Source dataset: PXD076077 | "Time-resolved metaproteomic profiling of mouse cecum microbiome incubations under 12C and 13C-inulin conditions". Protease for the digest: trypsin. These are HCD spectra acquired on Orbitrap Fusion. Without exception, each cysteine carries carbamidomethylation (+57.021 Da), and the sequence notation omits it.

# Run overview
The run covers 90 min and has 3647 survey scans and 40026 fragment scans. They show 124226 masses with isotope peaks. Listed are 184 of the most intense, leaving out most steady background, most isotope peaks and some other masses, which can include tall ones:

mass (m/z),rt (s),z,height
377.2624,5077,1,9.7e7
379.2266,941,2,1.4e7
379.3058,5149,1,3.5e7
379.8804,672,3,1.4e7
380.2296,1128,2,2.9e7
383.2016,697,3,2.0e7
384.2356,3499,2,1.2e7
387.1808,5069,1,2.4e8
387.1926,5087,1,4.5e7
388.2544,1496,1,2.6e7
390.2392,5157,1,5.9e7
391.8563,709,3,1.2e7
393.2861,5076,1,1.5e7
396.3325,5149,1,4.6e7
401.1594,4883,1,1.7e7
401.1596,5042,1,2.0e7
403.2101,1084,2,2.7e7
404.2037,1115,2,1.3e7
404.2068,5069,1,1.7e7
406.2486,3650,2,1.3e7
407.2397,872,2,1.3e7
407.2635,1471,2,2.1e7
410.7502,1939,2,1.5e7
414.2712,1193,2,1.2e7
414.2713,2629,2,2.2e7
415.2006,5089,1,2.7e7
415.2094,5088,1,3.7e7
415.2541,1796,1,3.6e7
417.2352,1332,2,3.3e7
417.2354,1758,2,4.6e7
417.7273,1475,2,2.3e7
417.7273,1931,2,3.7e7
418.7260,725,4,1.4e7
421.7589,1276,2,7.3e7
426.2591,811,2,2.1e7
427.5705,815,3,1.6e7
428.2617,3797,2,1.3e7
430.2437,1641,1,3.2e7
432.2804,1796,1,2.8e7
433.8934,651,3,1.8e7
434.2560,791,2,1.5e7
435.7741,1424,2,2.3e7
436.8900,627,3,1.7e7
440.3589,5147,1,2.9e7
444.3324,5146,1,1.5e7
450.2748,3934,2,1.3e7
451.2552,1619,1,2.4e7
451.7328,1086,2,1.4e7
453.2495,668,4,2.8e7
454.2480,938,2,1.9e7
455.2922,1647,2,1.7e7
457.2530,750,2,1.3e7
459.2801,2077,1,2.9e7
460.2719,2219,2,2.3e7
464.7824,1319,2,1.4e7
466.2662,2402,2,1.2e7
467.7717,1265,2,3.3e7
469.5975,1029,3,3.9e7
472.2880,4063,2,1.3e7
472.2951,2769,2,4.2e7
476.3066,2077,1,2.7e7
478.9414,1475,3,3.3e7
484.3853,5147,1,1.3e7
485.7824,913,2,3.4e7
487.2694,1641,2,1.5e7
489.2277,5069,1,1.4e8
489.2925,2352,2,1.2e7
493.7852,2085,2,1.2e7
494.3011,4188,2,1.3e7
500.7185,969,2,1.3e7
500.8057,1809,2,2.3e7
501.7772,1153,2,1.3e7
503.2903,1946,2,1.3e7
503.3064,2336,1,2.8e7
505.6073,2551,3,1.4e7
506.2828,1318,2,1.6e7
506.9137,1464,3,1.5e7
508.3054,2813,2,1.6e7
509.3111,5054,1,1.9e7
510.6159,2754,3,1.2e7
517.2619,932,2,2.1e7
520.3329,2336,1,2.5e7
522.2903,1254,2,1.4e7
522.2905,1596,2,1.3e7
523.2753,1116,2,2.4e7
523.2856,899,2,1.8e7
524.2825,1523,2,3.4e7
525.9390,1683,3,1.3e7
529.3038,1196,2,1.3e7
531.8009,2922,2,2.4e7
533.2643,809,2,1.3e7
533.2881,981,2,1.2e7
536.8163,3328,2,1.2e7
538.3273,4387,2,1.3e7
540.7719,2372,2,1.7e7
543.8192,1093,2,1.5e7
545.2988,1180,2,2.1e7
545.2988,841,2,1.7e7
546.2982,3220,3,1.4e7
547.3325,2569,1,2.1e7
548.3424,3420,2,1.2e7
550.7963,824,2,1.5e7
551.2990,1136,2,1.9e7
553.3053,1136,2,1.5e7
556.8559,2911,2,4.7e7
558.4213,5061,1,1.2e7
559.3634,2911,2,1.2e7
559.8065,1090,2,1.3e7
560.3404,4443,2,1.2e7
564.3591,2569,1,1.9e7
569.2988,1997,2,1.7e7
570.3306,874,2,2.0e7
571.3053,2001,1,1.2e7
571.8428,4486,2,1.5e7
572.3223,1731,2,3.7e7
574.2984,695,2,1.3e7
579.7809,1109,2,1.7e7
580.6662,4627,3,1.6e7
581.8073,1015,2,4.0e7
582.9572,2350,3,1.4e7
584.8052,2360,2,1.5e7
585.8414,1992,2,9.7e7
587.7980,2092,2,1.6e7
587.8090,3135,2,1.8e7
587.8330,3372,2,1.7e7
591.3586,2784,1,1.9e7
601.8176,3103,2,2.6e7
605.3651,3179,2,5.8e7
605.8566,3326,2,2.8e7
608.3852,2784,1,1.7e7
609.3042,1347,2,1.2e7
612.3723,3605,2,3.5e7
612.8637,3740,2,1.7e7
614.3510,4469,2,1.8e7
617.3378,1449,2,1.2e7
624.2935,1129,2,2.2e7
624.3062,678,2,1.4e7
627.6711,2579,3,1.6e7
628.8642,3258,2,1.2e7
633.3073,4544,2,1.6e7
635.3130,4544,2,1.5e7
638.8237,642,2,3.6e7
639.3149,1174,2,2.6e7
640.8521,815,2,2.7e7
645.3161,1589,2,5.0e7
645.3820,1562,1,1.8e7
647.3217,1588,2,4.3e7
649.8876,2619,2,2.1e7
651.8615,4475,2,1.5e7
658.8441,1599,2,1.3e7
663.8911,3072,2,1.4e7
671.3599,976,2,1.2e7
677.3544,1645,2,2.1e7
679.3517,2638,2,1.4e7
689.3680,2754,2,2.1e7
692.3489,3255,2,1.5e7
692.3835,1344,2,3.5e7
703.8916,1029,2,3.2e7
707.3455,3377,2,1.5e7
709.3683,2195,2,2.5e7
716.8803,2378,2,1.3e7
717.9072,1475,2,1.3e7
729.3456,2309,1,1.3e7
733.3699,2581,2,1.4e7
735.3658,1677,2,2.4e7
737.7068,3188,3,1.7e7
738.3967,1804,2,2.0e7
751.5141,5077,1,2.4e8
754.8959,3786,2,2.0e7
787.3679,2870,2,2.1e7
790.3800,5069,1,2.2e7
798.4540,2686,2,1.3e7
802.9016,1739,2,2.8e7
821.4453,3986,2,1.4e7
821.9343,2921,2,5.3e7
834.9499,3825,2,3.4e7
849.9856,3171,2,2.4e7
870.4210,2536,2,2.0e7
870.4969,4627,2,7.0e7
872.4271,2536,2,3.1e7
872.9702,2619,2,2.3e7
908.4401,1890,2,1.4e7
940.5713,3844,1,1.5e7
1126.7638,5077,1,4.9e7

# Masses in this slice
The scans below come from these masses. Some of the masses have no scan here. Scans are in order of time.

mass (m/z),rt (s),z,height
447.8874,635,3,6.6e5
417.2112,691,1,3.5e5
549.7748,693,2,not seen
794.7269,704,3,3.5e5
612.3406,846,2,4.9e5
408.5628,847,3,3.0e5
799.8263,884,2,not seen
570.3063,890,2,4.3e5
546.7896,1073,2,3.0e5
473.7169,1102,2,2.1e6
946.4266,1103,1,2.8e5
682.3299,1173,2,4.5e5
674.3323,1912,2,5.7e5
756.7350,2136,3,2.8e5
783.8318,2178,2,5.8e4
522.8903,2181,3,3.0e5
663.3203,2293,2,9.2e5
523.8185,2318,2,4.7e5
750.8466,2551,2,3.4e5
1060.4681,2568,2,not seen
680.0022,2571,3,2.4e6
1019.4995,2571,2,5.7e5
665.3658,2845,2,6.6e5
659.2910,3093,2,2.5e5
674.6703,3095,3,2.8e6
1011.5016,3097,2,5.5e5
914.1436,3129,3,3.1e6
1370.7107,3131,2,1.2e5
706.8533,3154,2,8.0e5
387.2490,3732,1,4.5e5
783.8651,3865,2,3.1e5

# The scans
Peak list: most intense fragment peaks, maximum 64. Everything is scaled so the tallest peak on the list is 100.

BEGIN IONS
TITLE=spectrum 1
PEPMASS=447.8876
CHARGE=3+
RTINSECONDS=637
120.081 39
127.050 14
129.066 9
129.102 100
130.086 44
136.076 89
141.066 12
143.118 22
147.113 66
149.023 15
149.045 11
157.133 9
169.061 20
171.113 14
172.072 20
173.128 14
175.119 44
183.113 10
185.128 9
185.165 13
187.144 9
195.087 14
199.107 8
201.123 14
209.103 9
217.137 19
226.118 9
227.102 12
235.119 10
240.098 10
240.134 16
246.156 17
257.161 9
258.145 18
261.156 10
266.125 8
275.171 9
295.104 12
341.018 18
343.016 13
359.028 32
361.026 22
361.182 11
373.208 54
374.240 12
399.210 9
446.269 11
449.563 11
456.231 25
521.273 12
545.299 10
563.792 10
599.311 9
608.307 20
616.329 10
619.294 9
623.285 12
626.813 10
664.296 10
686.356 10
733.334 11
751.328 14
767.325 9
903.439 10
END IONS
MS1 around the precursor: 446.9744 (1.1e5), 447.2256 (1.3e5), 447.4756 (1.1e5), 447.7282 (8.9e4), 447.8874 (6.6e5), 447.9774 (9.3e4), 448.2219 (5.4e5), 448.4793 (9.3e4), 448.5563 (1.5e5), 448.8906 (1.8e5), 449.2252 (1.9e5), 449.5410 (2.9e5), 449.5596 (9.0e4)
Top candidate: MLGHAVNYGSHR
Confidence in the match: firm, 99%
Peak assignments: 175.119 y1, 399.210 y3, 456.231 y4, 619.294 y5, 733.334 y6, 903.439 y8, 217.137 a2, 136.076 Y immonium

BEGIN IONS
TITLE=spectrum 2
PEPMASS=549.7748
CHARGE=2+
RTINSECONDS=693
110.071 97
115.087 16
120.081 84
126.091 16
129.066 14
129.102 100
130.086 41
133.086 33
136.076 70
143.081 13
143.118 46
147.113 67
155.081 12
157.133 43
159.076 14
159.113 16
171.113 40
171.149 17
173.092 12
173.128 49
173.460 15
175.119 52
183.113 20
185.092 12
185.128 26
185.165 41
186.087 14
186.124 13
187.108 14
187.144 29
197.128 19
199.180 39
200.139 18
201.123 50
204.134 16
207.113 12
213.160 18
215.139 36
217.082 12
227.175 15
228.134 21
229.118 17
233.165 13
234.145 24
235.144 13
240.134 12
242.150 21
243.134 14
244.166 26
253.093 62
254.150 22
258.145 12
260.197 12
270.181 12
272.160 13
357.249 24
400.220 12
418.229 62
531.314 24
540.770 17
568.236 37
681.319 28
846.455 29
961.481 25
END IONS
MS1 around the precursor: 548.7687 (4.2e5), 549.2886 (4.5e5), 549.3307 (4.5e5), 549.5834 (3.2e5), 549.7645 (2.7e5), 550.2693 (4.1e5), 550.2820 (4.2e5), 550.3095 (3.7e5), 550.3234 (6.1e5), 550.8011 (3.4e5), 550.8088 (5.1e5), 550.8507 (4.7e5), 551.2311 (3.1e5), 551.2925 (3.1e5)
Top candidate: HDTVDIPSSK
Confidence in the match: firm, 99%
Peak assignments: 147.113 y1, 234.145 y2, 418.229 y4, 531.314 y5, 846.455 y8, 961.481 y9, 253.093 b2, 568.236 b5, 681.319 b6, 129.102 y1-H2O, 130.086 y1-NH3, 400.220 y4-H2O, 540.770 precursor-H2O++, 110.071 H immonium

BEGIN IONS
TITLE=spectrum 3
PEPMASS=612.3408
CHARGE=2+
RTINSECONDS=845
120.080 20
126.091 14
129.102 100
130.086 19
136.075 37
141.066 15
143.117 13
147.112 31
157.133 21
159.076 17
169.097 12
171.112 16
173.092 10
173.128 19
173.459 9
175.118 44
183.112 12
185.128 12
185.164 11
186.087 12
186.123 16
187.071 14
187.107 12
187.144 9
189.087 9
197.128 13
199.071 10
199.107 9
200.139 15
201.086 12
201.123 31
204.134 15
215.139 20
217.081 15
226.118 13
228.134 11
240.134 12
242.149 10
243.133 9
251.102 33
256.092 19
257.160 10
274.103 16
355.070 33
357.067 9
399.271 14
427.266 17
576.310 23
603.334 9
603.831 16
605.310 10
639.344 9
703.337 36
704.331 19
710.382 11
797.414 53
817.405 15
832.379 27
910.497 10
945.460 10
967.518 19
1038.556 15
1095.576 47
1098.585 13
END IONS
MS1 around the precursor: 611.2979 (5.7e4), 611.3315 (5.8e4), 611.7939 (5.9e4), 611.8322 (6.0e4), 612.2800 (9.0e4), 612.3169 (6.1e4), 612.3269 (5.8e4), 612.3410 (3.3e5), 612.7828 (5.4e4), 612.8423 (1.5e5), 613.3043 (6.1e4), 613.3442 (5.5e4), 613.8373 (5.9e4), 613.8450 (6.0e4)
Top candidate: KGAGISATYTVR
Confidence in the match: firm, 99%
Peak assignments: 175.118 y1, 639.344 y5, 710.382 y6, 797.414 y7, 910.497 y8, 967.518 y9, 1038.556 y10, 1095.576 y11, 186.123 b2, 257.160 b3, 427.266 b5, 169.097 b2-NH3, 240.134 b3-NH3, 399.271 a5, 603.334 precursor-H2O++, 603.831 precursor-NH3++, 186.087 GAG internal, 242.149 AGI internal, 136.075 Y immonium

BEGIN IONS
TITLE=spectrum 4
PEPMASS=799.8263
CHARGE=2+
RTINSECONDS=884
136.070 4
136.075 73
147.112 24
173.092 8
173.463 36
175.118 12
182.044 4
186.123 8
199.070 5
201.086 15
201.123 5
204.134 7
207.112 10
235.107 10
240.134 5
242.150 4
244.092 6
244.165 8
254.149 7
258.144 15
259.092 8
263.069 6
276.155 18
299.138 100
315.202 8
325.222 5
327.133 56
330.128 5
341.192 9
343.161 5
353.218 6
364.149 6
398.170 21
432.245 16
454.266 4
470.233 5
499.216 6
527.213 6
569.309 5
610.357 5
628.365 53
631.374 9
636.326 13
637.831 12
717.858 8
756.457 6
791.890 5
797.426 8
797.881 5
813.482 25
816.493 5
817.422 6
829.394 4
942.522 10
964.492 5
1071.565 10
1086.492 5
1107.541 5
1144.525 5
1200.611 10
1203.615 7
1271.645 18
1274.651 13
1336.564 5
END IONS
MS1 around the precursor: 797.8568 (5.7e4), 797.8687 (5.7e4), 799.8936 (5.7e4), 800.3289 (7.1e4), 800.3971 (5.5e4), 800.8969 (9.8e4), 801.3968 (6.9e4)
Top candidate: DM[+15.9949]QDM[+15.9949]EFTVEHGK
Confidence in the match: good, 90%
Peak assignments: 147.112 y1, 204.134 y2, 341.192 y3, 470.233 y4, 569.309 y5, 817.422 y7, 263.069 b2, 186.123 y2-H2O, 1144.525 y10-CH4SO, 199.070 b2-CH4SO

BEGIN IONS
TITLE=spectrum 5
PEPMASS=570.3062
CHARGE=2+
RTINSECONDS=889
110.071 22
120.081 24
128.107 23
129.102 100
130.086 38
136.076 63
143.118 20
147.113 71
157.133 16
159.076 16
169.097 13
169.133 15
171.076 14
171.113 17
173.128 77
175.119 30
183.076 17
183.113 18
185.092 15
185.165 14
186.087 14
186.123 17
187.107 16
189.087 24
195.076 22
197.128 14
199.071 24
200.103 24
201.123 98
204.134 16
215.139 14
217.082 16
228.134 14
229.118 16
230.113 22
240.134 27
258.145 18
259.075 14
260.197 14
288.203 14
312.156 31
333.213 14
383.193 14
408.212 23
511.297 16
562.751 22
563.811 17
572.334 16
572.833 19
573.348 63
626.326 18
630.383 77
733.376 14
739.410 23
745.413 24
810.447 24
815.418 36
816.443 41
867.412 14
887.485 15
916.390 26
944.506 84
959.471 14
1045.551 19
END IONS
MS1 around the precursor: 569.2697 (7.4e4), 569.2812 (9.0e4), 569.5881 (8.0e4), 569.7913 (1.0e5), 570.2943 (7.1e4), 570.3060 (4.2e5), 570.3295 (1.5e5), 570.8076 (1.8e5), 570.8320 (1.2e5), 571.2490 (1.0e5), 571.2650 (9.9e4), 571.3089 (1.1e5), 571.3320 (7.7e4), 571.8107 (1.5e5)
Top candidate: ESLALDHVQK
Confidence in the match: firm, 99%
Peak assignments: 147.113 y1, 511.297 y4, 626.326 y5, 739.410 y6, 810.447 y7, 217.082 b2, 129.102 y1-H2O, 130.086 y1-NH3, 258.145 y2-NH3, 199.071 b2-H2O, 312.156 b3-H2O, 383.193 b4-H2O, 189.087 a2, 110.071 H immonium

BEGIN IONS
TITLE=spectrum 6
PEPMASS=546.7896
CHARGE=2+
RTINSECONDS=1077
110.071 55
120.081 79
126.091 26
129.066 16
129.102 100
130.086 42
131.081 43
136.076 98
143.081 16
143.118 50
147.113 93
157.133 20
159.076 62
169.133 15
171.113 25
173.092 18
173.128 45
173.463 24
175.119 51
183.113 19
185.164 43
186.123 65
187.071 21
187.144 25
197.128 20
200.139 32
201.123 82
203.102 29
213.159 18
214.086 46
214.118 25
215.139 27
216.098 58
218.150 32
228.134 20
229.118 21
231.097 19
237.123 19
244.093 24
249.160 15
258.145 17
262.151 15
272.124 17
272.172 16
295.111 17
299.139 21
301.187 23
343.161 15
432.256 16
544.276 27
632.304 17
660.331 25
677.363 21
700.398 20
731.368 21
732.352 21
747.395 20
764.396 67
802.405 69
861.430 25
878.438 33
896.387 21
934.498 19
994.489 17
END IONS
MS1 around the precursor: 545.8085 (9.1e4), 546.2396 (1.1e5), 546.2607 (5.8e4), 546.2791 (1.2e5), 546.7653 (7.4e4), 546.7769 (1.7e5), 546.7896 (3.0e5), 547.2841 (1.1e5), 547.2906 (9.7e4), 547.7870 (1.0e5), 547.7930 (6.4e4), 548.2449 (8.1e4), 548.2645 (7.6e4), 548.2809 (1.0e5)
Top candidate: SAGLSAQLM[+15.9949]AK
Confidence in the match: firm, 99%
Peak assignments: 147.113 y1, 218.150 y2, 677.363 y6, 764.396 y7, 934.498 y9, 159.076 b2, 216.098 b3, 129.102 y1-H2O, 130.086 y1-NH3, 200.139 y2-H2O, 201.123 y2-NH3, 301.187 y3-CH4SO, 700.398 y7-CH4SO, 131.081 a2, 258.145 GLS internal

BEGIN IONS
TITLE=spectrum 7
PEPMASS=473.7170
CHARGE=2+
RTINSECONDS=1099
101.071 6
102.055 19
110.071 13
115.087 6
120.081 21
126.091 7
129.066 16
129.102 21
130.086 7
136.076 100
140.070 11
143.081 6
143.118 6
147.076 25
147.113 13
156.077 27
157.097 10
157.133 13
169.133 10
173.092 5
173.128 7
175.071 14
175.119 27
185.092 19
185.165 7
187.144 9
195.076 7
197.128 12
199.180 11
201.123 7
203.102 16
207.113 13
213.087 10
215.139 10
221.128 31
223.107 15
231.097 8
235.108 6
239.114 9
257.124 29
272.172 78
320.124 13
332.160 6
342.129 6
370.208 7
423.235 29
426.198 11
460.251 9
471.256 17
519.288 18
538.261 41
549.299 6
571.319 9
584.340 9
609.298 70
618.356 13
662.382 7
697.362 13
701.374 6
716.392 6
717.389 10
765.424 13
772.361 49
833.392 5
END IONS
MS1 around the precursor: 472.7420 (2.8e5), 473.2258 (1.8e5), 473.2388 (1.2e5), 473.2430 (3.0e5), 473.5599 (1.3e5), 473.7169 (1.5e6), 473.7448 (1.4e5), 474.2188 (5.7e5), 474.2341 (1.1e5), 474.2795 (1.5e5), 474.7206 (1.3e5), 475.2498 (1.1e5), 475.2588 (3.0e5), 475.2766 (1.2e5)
Top candidate: SSYADTFR
Confidence in the match: firm, 99%
Peak assignments: 175.119 y1, 423.235 y3, 538.261 y4, 609.298 y5, 772.361 y6, 175.071 b2, 320.124 b3-H2O, 147.076 a2, 120.081 F immonium, 136.076 Y immonium

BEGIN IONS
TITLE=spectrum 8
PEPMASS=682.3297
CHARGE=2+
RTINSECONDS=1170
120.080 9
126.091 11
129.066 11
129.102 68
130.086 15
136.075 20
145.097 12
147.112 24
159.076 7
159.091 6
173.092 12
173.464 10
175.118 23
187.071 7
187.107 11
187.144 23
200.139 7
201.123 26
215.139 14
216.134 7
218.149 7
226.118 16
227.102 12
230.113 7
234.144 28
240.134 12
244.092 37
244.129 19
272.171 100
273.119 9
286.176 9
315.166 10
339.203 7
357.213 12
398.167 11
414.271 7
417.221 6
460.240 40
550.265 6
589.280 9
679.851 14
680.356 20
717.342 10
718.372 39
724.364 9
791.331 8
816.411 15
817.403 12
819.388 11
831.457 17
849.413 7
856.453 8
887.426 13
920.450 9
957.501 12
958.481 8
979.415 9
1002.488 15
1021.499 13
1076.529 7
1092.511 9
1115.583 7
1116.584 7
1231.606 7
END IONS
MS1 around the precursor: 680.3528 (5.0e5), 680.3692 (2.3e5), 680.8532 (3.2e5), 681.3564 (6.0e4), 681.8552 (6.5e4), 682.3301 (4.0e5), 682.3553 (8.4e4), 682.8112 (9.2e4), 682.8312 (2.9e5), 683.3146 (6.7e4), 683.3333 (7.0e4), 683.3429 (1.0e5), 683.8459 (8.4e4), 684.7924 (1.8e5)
Top candidate: GAN[+0.9840]VTAEGINAAM[+15.9949]K
Confidence in the match: good, 85%
Other contenders: other (speculative, 15%)
Peak assignments: 147.112 y1, 550.265 y5, 849.413 y8, 920.450 y9, 1021.499 y10, 129.066 b2, 244.092 b3, 129.102 y1-H2O, 130.086 y1-NH3, 856.453 y9-CH4SO, 957.501 y10-CH4SO

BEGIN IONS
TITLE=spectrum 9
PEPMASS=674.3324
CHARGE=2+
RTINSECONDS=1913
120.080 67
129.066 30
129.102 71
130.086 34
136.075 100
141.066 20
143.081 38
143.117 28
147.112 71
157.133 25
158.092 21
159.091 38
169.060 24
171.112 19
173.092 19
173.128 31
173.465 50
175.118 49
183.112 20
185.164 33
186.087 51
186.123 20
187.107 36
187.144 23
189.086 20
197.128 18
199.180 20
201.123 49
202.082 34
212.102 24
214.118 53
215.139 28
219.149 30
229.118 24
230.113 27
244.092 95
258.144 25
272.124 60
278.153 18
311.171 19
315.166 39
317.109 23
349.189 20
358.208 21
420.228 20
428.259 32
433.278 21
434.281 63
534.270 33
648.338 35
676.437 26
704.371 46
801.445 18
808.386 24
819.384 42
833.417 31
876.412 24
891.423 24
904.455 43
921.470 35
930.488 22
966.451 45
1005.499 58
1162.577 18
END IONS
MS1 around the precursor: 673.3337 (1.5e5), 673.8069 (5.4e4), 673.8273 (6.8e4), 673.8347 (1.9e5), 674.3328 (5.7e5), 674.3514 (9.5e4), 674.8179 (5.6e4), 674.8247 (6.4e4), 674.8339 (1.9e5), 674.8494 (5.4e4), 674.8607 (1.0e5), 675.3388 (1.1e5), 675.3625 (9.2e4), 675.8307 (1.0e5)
Compared with scan 8, the neutral mass is about 15.99 Da lighter. Recurring here: that scan's b2, b3 and y1. Moved by the same mass: that scan's y5 to 534.270, y8 to 833.417, y9 to 904.455, y10 to 1005.499.
Top candidate: GAN[+0.9840]VTAEGINAAMK
Confidence in the match: firm, 99%
Peak assignments: 147.112 y1, 278.153 y2, 349.189 y3, 420.228 y4, 534.270 y5, 704.371 y7, 833.417 y8, 904.455 y9, 1005.499 y10, 129.066 b2, 244.092 b3, 129.102 y1-H2O, 130.086 y1-NH3

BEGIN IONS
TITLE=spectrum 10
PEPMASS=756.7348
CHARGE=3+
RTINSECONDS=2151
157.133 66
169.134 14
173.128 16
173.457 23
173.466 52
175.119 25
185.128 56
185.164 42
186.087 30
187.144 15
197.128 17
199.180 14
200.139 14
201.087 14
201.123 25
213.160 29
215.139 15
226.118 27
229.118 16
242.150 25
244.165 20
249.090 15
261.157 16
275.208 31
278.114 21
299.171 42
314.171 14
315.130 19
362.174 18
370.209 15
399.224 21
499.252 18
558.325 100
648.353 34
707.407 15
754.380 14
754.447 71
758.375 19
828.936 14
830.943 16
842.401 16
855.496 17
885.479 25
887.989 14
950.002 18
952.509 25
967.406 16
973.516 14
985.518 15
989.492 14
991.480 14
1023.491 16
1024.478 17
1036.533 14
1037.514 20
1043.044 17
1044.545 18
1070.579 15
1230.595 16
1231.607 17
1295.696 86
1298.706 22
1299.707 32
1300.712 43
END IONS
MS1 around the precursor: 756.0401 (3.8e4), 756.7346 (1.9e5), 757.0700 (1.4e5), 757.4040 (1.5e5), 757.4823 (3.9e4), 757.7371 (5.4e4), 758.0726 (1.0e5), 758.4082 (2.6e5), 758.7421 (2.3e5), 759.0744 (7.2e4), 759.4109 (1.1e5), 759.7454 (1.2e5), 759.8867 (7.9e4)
Top candidate: LANAELTM[+15.9949]IPQNTTPVPADKK
Confidence in the match: firm, 99%
Peak assignments: 275.208 y2, 558.325 y5, 754.447 y7, 855.496 y8, 1070.579 y10, 1295.696 y12, 648.353 y12++, 828.936 y15++, 885.479 y16++, 950.002 y17++, 985.518 y18++, 185.128 b2, 299.171 b3, 370.209 b4, 499.252 b5, 842.401 b8-H2O, 157.133 a2, 169.134 PV-CO internal, 186.087 AN internal, 187.144 LT-CO internal, 197.128 PV internal, 201.087 AE internal, 215.139 LT internal, 226.118 PQ internal, 249.090 TM[+15.9949] internal, 314.171 AEL internal, 315.130 NAE internal, 362.174 LTM[+15.9949] internal, 399.224 TTPV internal

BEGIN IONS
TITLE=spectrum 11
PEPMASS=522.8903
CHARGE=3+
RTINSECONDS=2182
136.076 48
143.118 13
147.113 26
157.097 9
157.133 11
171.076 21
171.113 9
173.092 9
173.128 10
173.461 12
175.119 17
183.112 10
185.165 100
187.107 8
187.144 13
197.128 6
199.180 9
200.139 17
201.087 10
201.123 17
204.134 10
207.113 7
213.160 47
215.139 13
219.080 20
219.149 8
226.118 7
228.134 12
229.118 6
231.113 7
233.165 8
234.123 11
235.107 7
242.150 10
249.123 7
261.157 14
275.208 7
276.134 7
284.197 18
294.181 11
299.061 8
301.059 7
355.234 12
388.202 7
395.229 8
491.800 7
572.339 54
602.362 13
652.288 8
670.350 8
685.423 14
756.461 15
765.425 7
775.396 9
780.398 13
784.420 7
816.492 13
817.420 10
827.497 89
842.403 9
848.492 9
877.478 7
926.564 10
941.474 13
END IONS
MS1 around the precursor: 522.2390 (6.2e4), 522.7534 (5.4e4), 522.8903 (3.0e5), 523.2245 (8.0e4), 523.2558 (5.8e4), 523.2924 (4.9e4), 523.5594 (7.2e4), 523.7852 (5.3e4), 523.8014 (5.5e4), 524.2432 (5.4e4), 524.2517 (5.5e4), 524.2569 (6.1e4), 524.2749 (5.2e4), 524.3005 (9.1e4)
Against scan 4, the neutral mass is about 31.99 Da lighter. Recurring here: scan 4's y1, y2 and y7.
Top candidate: DMQDMEFTVEHGK
Confidence in the match: good, 90%
Peak assignments: 147.113 y1, 204.134 y2, 670.350 y6, 817.420 y7, 187.107 y2-NH3, 652.288 y11-NH3++, 219.080 a2

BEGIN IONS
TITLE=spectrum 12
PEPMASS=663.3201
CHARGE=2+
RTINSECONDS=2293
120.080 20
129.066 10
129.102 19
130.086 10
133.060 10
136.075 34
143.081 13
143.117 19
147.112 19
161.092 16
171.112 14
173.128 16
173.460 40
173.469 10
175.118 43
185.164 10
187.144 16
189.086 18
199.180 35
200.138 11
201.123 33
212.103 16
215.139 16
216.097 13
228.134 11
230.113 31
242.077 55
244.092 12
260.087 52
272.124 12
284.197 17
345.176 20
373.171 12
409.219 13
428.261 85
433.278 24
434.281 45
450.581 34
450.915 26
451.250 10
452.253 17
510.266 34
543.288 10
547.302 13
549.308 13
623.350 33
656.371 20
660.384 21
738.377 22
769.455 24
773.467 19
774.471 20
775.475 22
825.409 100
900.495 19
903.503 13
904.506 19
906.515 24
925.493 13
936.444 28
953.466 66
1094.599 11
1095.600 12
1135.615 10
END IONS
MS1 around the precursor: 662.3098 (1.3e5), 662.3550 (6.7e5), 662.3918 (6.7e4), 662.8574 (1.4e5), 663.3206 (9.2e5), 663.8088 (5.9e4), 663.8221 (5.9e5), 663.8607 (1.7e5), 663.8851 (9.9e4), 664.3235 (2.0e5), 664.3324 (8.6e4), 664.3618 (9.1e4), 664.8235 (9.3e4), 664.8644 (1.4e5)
Top candidate: GSDLQSDITFSR
Confidence in the match: firm, 99%
Peak assignments: 175.118 y1, 409.219 y3, 510.266 y4, 623.350 y5, 738.377 y6, 825.409 y7, 953.466 y8, 260.087 b3, 373.171 b4, 936.444 y8-NH3, 242.077 b3-H2O, 345.176 a4, 120.080 F immonium

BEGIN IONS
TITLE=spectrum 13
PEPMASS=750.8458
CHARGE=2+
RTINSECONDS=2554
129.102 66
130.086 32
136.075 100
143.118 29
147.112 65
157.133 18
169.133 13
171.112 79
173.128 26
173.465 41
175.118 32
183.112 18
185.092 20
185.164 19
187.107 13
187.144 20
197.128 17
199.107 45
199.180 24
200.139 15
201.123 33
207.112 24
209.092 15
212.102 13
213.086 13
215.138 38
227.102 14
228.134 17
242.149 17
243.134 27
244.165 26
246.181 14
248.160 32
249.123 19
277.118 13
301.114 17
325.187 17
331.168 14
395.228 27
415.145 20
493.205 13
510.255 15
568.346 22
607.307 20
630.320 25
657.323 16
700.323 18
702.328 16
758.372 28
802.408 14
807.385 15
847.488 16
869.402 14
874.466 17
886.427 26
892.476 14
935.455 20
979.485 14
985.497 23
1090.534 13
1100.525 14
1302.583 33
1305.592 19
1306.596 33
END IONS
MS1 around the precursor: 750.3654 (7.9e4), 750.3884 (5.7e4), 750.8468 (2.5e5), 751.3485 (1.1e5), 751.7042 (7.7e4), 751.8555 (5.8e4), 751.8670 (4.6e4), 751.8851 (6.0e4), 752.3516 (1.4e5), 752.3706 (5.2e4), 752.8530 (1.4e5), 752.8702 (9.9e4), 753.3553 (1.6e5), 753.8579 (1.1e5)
Top candidate: TPSDDVQTFDFTK
Confidence in the match: firm, 99%
Peak assignments: 147.112 y1, 248.160 y2, 395.228 y3, 510.255 y4, 657.323 y5, 758.372 y6, 886.427 y7, 985.497 y8, 1100.525 y9, 1302.583 y11, 700.323 y12++, 199.107 b2, 129.102 y1-H2O, 130.086 y1-NH3, 869.402 y7-NH3, 171.112 a2, 415.145 PSDD internal

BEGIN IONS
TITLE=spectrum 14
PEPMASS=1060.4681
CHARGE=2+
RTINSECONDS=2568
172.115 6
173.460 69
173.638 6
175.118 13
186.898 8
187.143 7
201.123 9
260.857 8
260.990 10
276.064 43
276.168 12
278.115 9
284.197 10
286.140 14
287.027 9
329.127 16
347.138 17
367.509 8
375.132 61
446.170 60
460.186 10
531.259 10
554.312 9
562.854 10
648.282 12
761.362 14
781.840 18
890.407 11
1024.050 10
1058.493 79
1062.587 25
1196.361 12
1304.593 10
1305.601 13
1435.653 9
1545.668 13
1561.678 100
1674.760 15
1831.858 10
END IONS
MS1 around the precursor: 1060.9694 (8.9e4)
Top candidate: CDVALPCATQNELEADDAK
Confidence in the match: good, 90%
Peak assignments: 648.282 y6, 761.362 y7, 890.407 y8, 1304.593 y12, 1561.678 y14, 1674.760 y15, 276.064 b2, 375.132 b3, 446.170 b4, 201.123 y2-NH3, 347.138 a3, 284.197 VAL internal, 286.140 DVA internal, 329.127 PCA internal, 1305.601 y12 isotope

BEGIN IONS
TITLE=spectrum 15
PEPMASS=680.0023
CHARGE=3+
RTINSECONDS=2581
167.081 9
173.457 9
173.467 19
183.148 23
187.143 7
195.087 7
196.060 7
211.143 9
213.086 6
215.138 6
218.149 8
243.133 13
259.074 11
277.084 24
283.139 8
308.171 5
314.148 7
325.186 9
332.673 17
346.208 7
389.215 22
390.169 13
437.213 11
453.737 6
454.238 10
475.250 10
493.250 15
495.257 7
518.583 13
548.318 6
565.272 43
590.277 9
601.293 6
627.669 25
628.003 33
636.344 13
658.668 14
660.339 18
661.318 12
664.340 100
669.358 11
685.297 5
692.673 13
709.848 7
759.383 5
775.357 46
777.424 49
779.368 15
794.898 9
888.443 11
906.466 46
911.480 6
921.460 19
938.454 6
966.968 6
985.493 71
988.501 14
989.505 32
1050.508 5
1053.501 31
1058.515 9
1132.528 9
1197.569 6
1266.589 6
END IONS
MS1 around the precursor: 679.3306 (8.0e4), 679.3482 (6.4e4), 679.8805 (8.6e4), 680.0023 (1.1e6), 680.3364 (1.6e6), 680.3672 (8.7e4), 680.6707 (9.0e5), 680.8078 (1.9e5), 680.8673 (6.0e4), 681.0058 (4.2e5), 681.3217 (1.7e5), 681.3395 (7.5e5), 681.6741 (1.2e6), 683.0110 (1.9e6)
Top candidate: HGLEQVIEM[+15.9949]PLNADEQAK
Confidence in the match: firm, 99%
Peak assignments: 218.149 y2, 346.208 y3, 475.250 y4, 590.277 y5, 661.318 y6, 775.357 y7, 888.443 y8, 985.493 y9, 493.250 y9++, 1132.528 y10, 195.087 b2, 308.171 b3, 437.213 b4, 565.272 b5, 283.139 b5++, 664.340 b6, 332.673 b6++, 777.424 b7, 389.215 b7++, 906.466 b8, 453.737 b8++, 1053.501 b9, 1197.569 y11-CH4SO, 989.505 b9-CH4SO, 636.344 a6, 658.668 precursor-CH4SO+++, 183.148 PL-CO internal, 211.143 PL internal, 215.138 LE-CO internal, 243.133 LE internal, 259.074 EM[+15.9949]-H2O internal, 277.084 EM[+15.9949] internal, 325.186 PLN internal, 390.169 IEM[+15.9949] internal

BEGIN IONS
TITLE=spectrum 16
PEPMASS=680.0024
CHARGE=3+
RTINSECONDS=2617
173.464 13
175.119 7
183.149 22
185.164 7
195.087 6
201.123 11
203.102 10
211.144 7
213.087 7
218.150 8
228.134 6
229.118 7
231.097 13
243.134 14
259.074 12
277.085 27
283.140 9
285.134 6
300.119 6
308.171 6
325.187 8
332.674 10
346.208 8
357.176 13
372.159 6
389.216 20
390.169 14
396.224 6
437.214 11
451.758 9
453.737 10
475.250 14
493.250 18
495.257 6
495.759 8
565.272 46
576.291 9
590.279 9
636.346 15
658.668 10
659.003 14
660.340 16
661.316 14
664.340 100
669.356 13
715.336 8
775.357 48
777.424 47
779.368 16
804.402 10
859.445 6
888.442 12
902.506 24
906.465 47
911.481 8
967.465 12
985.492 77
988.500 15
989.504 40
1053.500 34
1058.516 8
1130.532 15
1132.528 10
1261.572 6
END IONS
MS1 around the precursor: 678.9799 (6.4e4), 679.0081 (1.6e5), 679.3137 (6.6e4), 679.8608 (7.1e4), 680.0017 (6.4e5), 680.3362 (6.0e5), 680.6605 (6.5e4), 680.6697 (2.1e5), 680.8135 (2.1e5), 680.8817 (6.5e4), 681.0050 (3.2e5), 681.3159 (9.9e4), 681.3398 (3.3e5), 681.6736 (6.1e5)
Same precursor as scan 15. The peaks in common include that scan's y4, y5, y6, y7, y8, y9, y9++ and y10.
Top candidate: HGLEQVIEM[+15.9949]PLNADEQAK
Confidence in the match: firm, 99%
Peak assignments: 218.150 y2, 346.208 y3, 475.250 y4, 590.279 y5, 661.316 y6, 775.357 y7, 888.442 y8, 985.492 y9, 493.250 y9++, 1132.528 y10, 1261.572 y11, 195.087 b2, 308.171 b3, 437.214 b4, 565.272 b5, 283.140 b5++, 664.340 b6, 332.674 b6++, 777.424 b7, 389.216 b7++, 906.465 b8, 453.737 b8++, 1053.500 b9, 201.123 y2-NH3, 989.504 b9-CH4SO, 636.346 a6, 658.668 precursor-CH4SO+++, 183.149 PL-CO internal, 211.144 PL internal, 228.134 QV internal, 243.134 LE internal, 259.074 EM[+15.9949]-H2O internal, 277.085 EM[+15.9949] internal, 325.187 PLN internal, 357.176 EQV internal, 372.159 IEM[+15.9949]-H2O internal, 390.169 IEM[+15.9949] internal, 396.224 PLNA internal, 659.003 precursor-CH4SO+++ isotope

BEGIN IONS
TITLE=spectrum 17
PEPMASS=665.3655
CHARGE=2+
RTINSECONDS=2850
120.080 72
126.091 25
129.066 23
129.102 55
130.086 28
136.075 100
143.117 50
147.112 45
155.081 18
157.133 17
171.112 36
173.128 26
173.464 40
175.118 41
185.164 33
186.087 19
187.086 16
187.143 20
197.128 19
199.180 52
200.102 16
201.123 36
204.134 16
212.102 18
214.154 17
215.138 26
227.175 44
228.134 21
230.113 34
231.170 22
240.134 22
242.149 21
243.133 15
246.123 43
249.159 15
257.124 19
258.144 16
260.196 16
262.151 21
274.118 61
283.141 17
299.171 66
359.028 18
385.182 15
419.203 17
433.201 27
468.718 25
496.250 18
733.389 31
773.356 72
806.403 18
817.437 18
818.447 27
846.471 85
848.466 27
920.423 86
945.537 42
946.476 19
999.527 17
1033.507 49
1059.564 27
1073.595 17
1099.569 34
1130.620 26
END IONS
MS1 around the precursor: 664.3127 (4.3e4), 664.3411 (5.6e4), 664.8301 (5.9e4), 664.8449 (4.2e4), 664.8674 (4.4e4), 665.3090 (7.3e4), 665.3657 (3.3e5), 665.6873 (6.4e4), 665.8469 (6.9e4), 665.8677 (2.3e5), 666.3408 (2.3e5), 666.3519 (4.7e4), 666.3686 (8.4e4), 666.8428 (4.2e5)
Top candidate: GAAGGAVLCAELLK
Confidence in the match: firm, 99%
Peak assignments: 147.112 y1, 260.196 y2, 733.389 y6, 846.471 y7, 945.537 y8, 1073.595 y10, 1130.620 y11, 129.066 b2, 200.102 b3, 257.124 b4, 385.182 b6, 129.102 y1-H2O, 130.086 y1-NH3
Probable co-eluting peptide: AVQLFGGYGYTR/2 at m/z 666.34, with 171.112 b2, 175.118 y1, 299.171 b3, 496.250 y4, 773.356 y7, 920.423 y8, 1033.507 y9

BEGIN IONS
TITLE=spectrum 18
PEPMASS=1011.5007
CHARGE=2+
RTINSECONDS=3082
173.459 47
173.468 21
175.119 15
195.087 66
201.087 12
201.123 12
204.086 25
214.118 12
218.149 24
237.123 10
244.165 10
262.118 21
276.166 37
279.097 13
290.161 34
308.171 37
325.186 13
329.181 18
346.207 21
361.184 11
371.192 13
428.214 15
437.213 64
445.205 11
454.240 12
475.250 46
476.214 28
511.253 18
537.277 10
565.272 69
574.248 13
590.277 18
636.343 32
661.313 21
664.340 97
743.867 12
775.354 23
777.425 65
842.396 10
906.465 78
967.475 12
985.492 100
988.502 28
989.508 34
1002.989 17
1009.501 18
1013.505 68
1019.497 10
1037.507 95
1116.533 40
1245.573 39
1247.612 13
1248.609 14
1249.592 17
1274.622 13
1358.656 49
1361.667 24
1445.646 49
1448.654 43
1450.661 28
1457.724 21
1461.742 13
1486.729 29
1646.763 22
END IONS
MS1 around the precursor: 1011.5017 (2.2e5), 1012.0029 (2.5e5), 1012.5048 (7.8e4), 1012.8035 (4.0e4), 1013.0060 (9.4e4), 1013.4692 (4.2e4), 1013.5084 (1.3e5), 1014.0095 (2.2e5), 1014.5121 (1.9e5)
Relative to scan 15, this peptide measures about 16.00 Da lighter. The peaks in common include scan 15's b8, y2, y3, y4, y5, y6, y7 and y9. Shifted by that mass: that scan's b9 to 1037.507, y10 to 1116.533.
Top candidate: HGLEQVIEMPLNADEQAK
Confidence in the match: firm, 99%
Peak assignments: 218.149 y2, 346.207 y3, 475.250 y4, 590.277 y5, 661.313 y6, 775.354 y7, 985.492 y9, 1116.533 y10, 1245.573 y11, 1358.656 y12, 1457.724 y13, 195.087 b2, 308.171 b3, 437.213 b4, 565.272 b5, 664.340 b6, 777.425 b7, 906.465 b8, 1037.507 b9, 201.123 y2-NH3, 329.181 y3-NH3, 967.475 y9-H2O, 290.161 b3-H2O, 1019.497 b9-H2O, 537.277 a5, 636.343 a6, 1002.989 precursor-NH3++, 325.186 PLN internal, 371.192 LEQ internal, 428.214 GLEQ internal, 511.253 PLNAD internal

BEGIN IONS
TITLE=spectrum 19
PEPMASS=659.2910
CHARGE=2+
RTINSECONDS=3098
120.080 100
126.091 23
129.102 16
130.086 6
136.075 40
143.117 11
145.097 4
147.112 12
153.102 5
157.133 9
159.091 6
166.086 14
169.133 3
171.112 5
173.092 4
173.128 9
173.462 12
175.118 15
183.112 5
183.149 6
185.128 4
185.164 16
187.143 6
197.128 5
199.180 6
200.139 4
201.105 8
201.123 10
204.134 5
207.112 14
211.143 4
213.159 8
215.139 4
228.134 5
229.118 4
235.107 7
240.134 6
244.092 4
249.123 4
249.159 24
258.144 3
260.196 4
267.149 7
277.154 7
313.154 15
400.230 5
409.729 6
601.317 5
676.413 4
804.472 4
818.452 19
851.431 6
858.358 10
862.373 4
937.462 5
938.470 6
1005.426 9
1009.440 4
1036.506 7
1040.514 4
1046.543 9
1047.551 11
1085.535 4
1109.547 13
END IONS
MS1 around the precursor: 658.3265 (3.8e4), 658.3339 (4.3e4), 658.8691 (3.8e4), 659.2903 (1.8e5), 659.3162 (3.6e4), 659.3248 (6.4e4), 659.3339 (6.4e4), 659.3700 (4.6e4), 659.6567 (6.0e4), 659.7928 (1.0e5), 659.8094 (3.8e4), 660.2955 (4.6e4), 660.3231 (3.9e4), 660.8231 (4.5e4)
Top candidate: AGGDKENGEFFF
Confidence in the match: tentative, 60%
Other contenders: other (tentative, 40%)
Peak assignments: 166.086 y1, 313.154 y2, 858.358 b9, 1005.426 b10, 120.080 F immonium

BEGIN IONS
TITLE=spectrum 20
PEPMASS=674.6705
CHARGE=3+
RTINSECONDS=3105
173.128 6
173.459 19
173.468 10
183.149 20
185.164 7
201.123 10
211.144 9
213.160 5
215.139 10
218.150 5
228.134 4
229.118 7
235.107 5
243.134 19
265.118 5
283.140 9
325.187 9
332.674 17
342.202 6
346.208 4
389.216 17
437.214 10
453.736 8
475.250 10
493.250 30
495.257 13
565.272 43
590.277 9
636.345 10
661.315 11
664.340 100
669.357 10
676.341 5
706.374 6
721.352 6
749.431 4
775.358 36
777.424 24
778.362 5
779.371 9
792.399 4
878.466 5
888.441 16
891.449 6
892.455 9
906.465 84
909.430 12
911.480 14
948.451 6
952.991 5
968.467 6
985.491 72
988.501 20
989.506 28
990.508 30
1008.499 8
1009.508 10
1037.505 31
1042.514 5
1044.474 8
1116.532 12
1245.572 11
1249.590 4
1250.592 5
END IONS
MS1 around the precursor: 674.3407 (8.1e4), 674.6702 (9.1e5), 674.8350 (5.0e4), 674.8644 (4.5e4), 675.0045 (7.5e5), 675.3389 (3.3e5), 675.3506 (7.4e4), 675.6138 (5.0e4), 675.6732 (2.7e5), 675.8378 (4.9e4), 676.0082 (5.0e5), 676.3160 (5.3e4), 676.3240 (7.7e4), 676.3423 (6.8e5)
The same neutral mass as scan 18, in a different charge state and at about the same time. The peaks in common include that scan's y3, y4, y5, y6, y7, y9, y10 and y11.
Top candidate: HGLEQVIEMPLNADEQAK
Confidence in the match: firm, 99%
Peak assignments: 218.150 y2, 346.208 y3, 475.250 y4, 590.277 y5, 661.315 y6, 775.358 y7, 888.441 y8, 985.491 y9, 493.250 y9++, 1116.532 y10, 1245.572 y11, 437.214 b4, 565.272 b5, 283.140 b5++, 664.340 b6, 332.674 b6++, 777.424 b7, 389.216 b7++, 906.465 b8, 453.736 b8++, 1037.505 b9, 201.123 y2-NH3, 968.467 y9-NH3, 636.345 a6, 749.431 a7, 878.466 a8, 1009.508 a9, 183.149 PL-CO internal, 185.164 VI-CO internal, 211.144 PL internal, 213.160 VI internal, 215.139 LE-CO internal, 228.134 QV internal, 243.134 LE internal, 325.187 PLN internal, 342.202 VIE internal

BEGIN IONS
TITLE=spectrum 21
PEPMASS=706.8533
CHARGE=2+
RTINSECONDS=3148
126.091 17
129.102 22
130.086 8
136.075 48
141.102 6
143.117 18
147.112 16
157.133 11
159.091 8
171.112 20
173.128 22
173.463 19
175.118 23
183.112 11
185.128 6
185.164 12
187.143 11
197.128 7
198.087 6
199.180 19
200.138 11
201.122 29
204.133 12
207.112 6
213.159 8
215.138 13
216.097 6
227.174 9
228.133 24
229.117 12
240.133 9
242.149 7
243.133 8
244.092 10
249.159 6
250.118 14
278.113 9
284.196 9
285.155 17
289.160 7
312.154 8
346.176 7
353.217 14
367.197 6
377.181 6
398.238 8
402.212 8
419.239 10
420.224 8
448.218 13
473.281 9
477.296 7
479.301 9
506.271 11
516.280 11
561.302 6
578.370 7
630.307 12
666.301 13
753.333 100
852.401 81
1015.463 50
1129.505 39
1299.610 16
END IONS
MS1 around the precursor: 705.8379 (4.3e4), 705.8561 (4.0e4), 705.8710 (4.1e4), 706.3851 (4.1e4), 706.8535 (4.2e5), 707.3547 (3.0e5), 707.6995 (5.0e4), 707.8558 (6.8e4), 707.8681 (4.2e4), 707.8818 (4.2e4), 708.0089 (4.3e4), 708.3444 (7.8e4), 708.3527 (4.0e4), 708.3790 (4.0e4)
Top candidate: IGLNYVSCSPFR
Confidence in the match: good, 85%
Other contenders: LGLNYVSCSPFR (speculative, 15%)
These differ only by I and L, which have the same mass.
Peak assignments, taking the likeliest candidate: 175.118 y1, 419.239 y3, 506.271 y4, 666.301 y5, 753.333 y6, 852.401 y7, 1015.463 y8, 1129.505 y9, 1299.610 y11, 171.112 b2, 284.196 b3, 398.238 b4, 561.302 b5, 402.212 y3-NH3, 143.117 a2, 200.138 LN-CO internal, 228.133 LN internal, 250.118 NY-CO internal, 278.113 NY internal, 285.155 GLN internal, 377.181 NYV internal, 448.218 GLNY internal, 136.075 Y immonium

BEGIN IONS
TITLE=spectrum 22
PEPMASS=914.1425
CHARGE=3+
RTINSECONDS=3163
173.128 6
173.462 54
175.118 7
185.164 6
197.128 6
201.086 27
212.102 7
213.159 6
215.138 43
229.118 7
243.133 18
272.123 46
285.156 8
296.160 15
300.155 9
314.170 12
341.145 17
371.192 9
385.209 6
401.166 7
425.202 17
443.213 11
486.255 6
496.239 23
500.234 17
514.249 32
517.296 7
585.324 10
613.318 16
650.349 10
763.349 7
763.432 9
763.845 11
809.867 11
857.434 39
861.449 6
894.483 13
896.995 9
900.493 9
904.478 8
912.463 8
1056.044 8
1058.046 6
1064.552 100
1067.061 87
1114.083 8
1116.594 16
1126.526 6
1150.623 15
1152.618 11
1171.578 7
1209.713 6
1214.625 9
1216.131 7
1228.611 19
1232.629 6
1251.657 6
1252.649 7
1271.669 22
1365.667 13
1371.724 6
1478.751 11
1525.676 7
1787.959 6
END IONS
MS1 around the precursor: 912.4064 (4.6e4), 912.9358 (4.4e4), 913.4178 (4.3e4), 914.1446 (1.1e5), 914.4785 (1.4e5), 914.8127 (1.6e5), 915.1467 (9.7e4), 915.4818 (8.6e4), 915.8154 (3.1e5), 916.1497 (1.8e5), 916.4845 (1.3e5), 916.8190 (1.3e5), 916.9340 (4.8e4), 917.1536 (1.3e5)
Top candidate: EIAEAVPNEPLVLHGGSGIPQDQIEK
Confidence in the match: good, 90%
Peak assignments: 517.296 y4, 857.434 y7, 1228.611 y12, 1365.667 y13, 1478.751 y14, 1787.959 y17, 894.483 y17++, 1064.552 y20++, 1114.083 y21++, 243.133 b2, 314.170 b3, 443.213 b4, 514.249 b5, 613.318 b6, 1056.044 y20-NH3++, 296.160 b3-H2O, 425.202 b4-H2O, 496.239 b5-H2O, 215.138 a2, 486.255 a5, 585.324 a6, 185.164 LV-CO internal, 197.128 VP internal, 201.086 AE internal, 212.102 PN internal, 213.159 LV internal, 272.123 AEA internal, 300.155 EAV internal, 341.145 PNE internal, 371.192 QIE internal, 385.209 IAEA internal, 650.349 PNEPLV internal

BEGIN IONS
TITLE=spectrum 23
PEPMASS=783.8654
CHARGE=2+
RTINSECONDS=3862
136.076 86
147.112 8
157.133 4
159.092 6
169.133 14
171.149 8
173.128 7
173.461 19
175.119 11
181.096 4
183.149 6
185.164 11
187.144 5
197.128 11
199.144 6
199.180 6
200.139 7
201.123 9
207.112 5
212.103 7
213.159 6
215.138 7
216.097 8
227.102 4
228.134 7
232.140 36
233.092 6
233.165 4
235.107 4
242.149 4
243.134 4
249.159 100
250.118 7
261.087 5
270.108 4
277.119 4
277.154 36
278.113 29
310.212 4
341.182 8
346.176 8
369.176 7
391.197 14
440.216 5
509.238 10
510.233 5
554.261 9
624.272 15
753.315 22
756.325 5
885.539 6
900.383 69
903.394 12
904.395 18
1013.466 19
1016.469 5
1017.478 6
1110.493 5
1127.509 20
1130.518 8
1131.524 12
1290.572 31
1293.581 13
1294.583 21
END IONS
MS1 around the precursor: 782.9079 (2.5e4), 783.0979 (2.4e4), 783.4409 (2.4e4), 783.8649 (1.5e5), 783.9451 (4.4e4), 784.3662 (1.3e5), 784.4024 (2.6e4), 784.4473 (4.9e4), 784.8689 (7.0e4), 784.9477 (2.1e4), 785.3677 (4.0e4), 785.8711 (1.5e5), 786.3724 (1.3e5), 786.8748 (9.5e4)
Top candidate: YIYNIFENYDGR
Confidence in the match: firm, 99%
Peak assignments: 175.119 y1, 232.140 y2, 510.233 y4, 624.272 y5, 753.315 y6, 900.383 y7, 1013.466 y8, 1127.509 y9, 1290.572 y10, 277.154 b2, 440.216 b3, 554.261 b4, 1110.493 y9-NH3, 249.159 a2, 200.139 NI-CO internal, 228.134 NI internal, 250.118 YN-CO internal, 277.119 FE internal, 278.113 YN internal, 391.197 IYN internal, 136.076 Y immonium

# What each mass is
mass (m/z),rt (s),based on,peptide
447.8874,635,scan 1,MLGHAVNYGSHR
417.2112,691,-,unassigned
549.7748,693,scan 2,HDTVDIPSSK
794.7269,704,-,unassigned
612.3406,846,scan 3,KGAGISATYTVR
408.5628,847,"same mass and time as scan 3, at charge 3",KGAGISATYTVR
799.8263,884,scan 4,DM[+15.9949]QDM[+15.9949]EFTVEHGK
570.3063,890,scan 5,ESLALDHVQK
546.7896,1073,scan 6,SAGLSAQLM[+15.9949]AK
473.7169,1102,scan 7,SSYADTFR
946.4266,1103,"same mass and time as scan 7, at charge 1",SSYADTFR
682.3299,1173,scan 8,GAN[+0.9840]VTAEGINAAM[+15.9949]K
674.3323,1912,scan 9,GAN[+0.9840]VTAEGINAAMK
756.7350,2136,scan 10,LANAELTM[+15.9949]IPQNTTPVPADKK
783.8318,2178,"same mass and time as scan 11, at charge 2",DMQDMEFTVEHGK
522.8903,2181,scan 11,DMQDMEFTVEHGK
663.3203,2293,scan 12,GSDLQSDITFSR
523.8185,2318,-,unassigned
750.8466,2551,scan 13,TPSDDVQTFDFTK
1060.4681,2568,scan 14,CDVALPCATQNELEADDAK
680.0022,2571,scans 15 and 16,HGLEQVIEM[+15.9949]PLNADEQAK
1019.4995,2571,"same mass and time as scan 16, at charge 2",HGLEQVIEM[+15.9949]PLNADEQAK
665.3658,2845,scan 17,GAAGGAVLCAELLK
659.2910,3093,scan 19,AGGDKENGEFFF (uncertain)
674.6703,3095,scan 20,HGLEQVIEMPLNADEQAK
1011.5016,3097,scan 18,HGLEQVIEMPLNADEQAK
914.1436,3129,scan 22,EIAEAVPNEPLVLHGGSGIPQDQIEK
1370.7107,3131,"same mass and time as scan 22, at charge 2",EIAEAVPNEPLVLHGGSGIPQDQIEK
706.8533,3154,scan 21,IGLNYVSCSPFR
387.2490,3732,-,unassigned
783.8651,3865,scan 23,YIYNIFENYDGR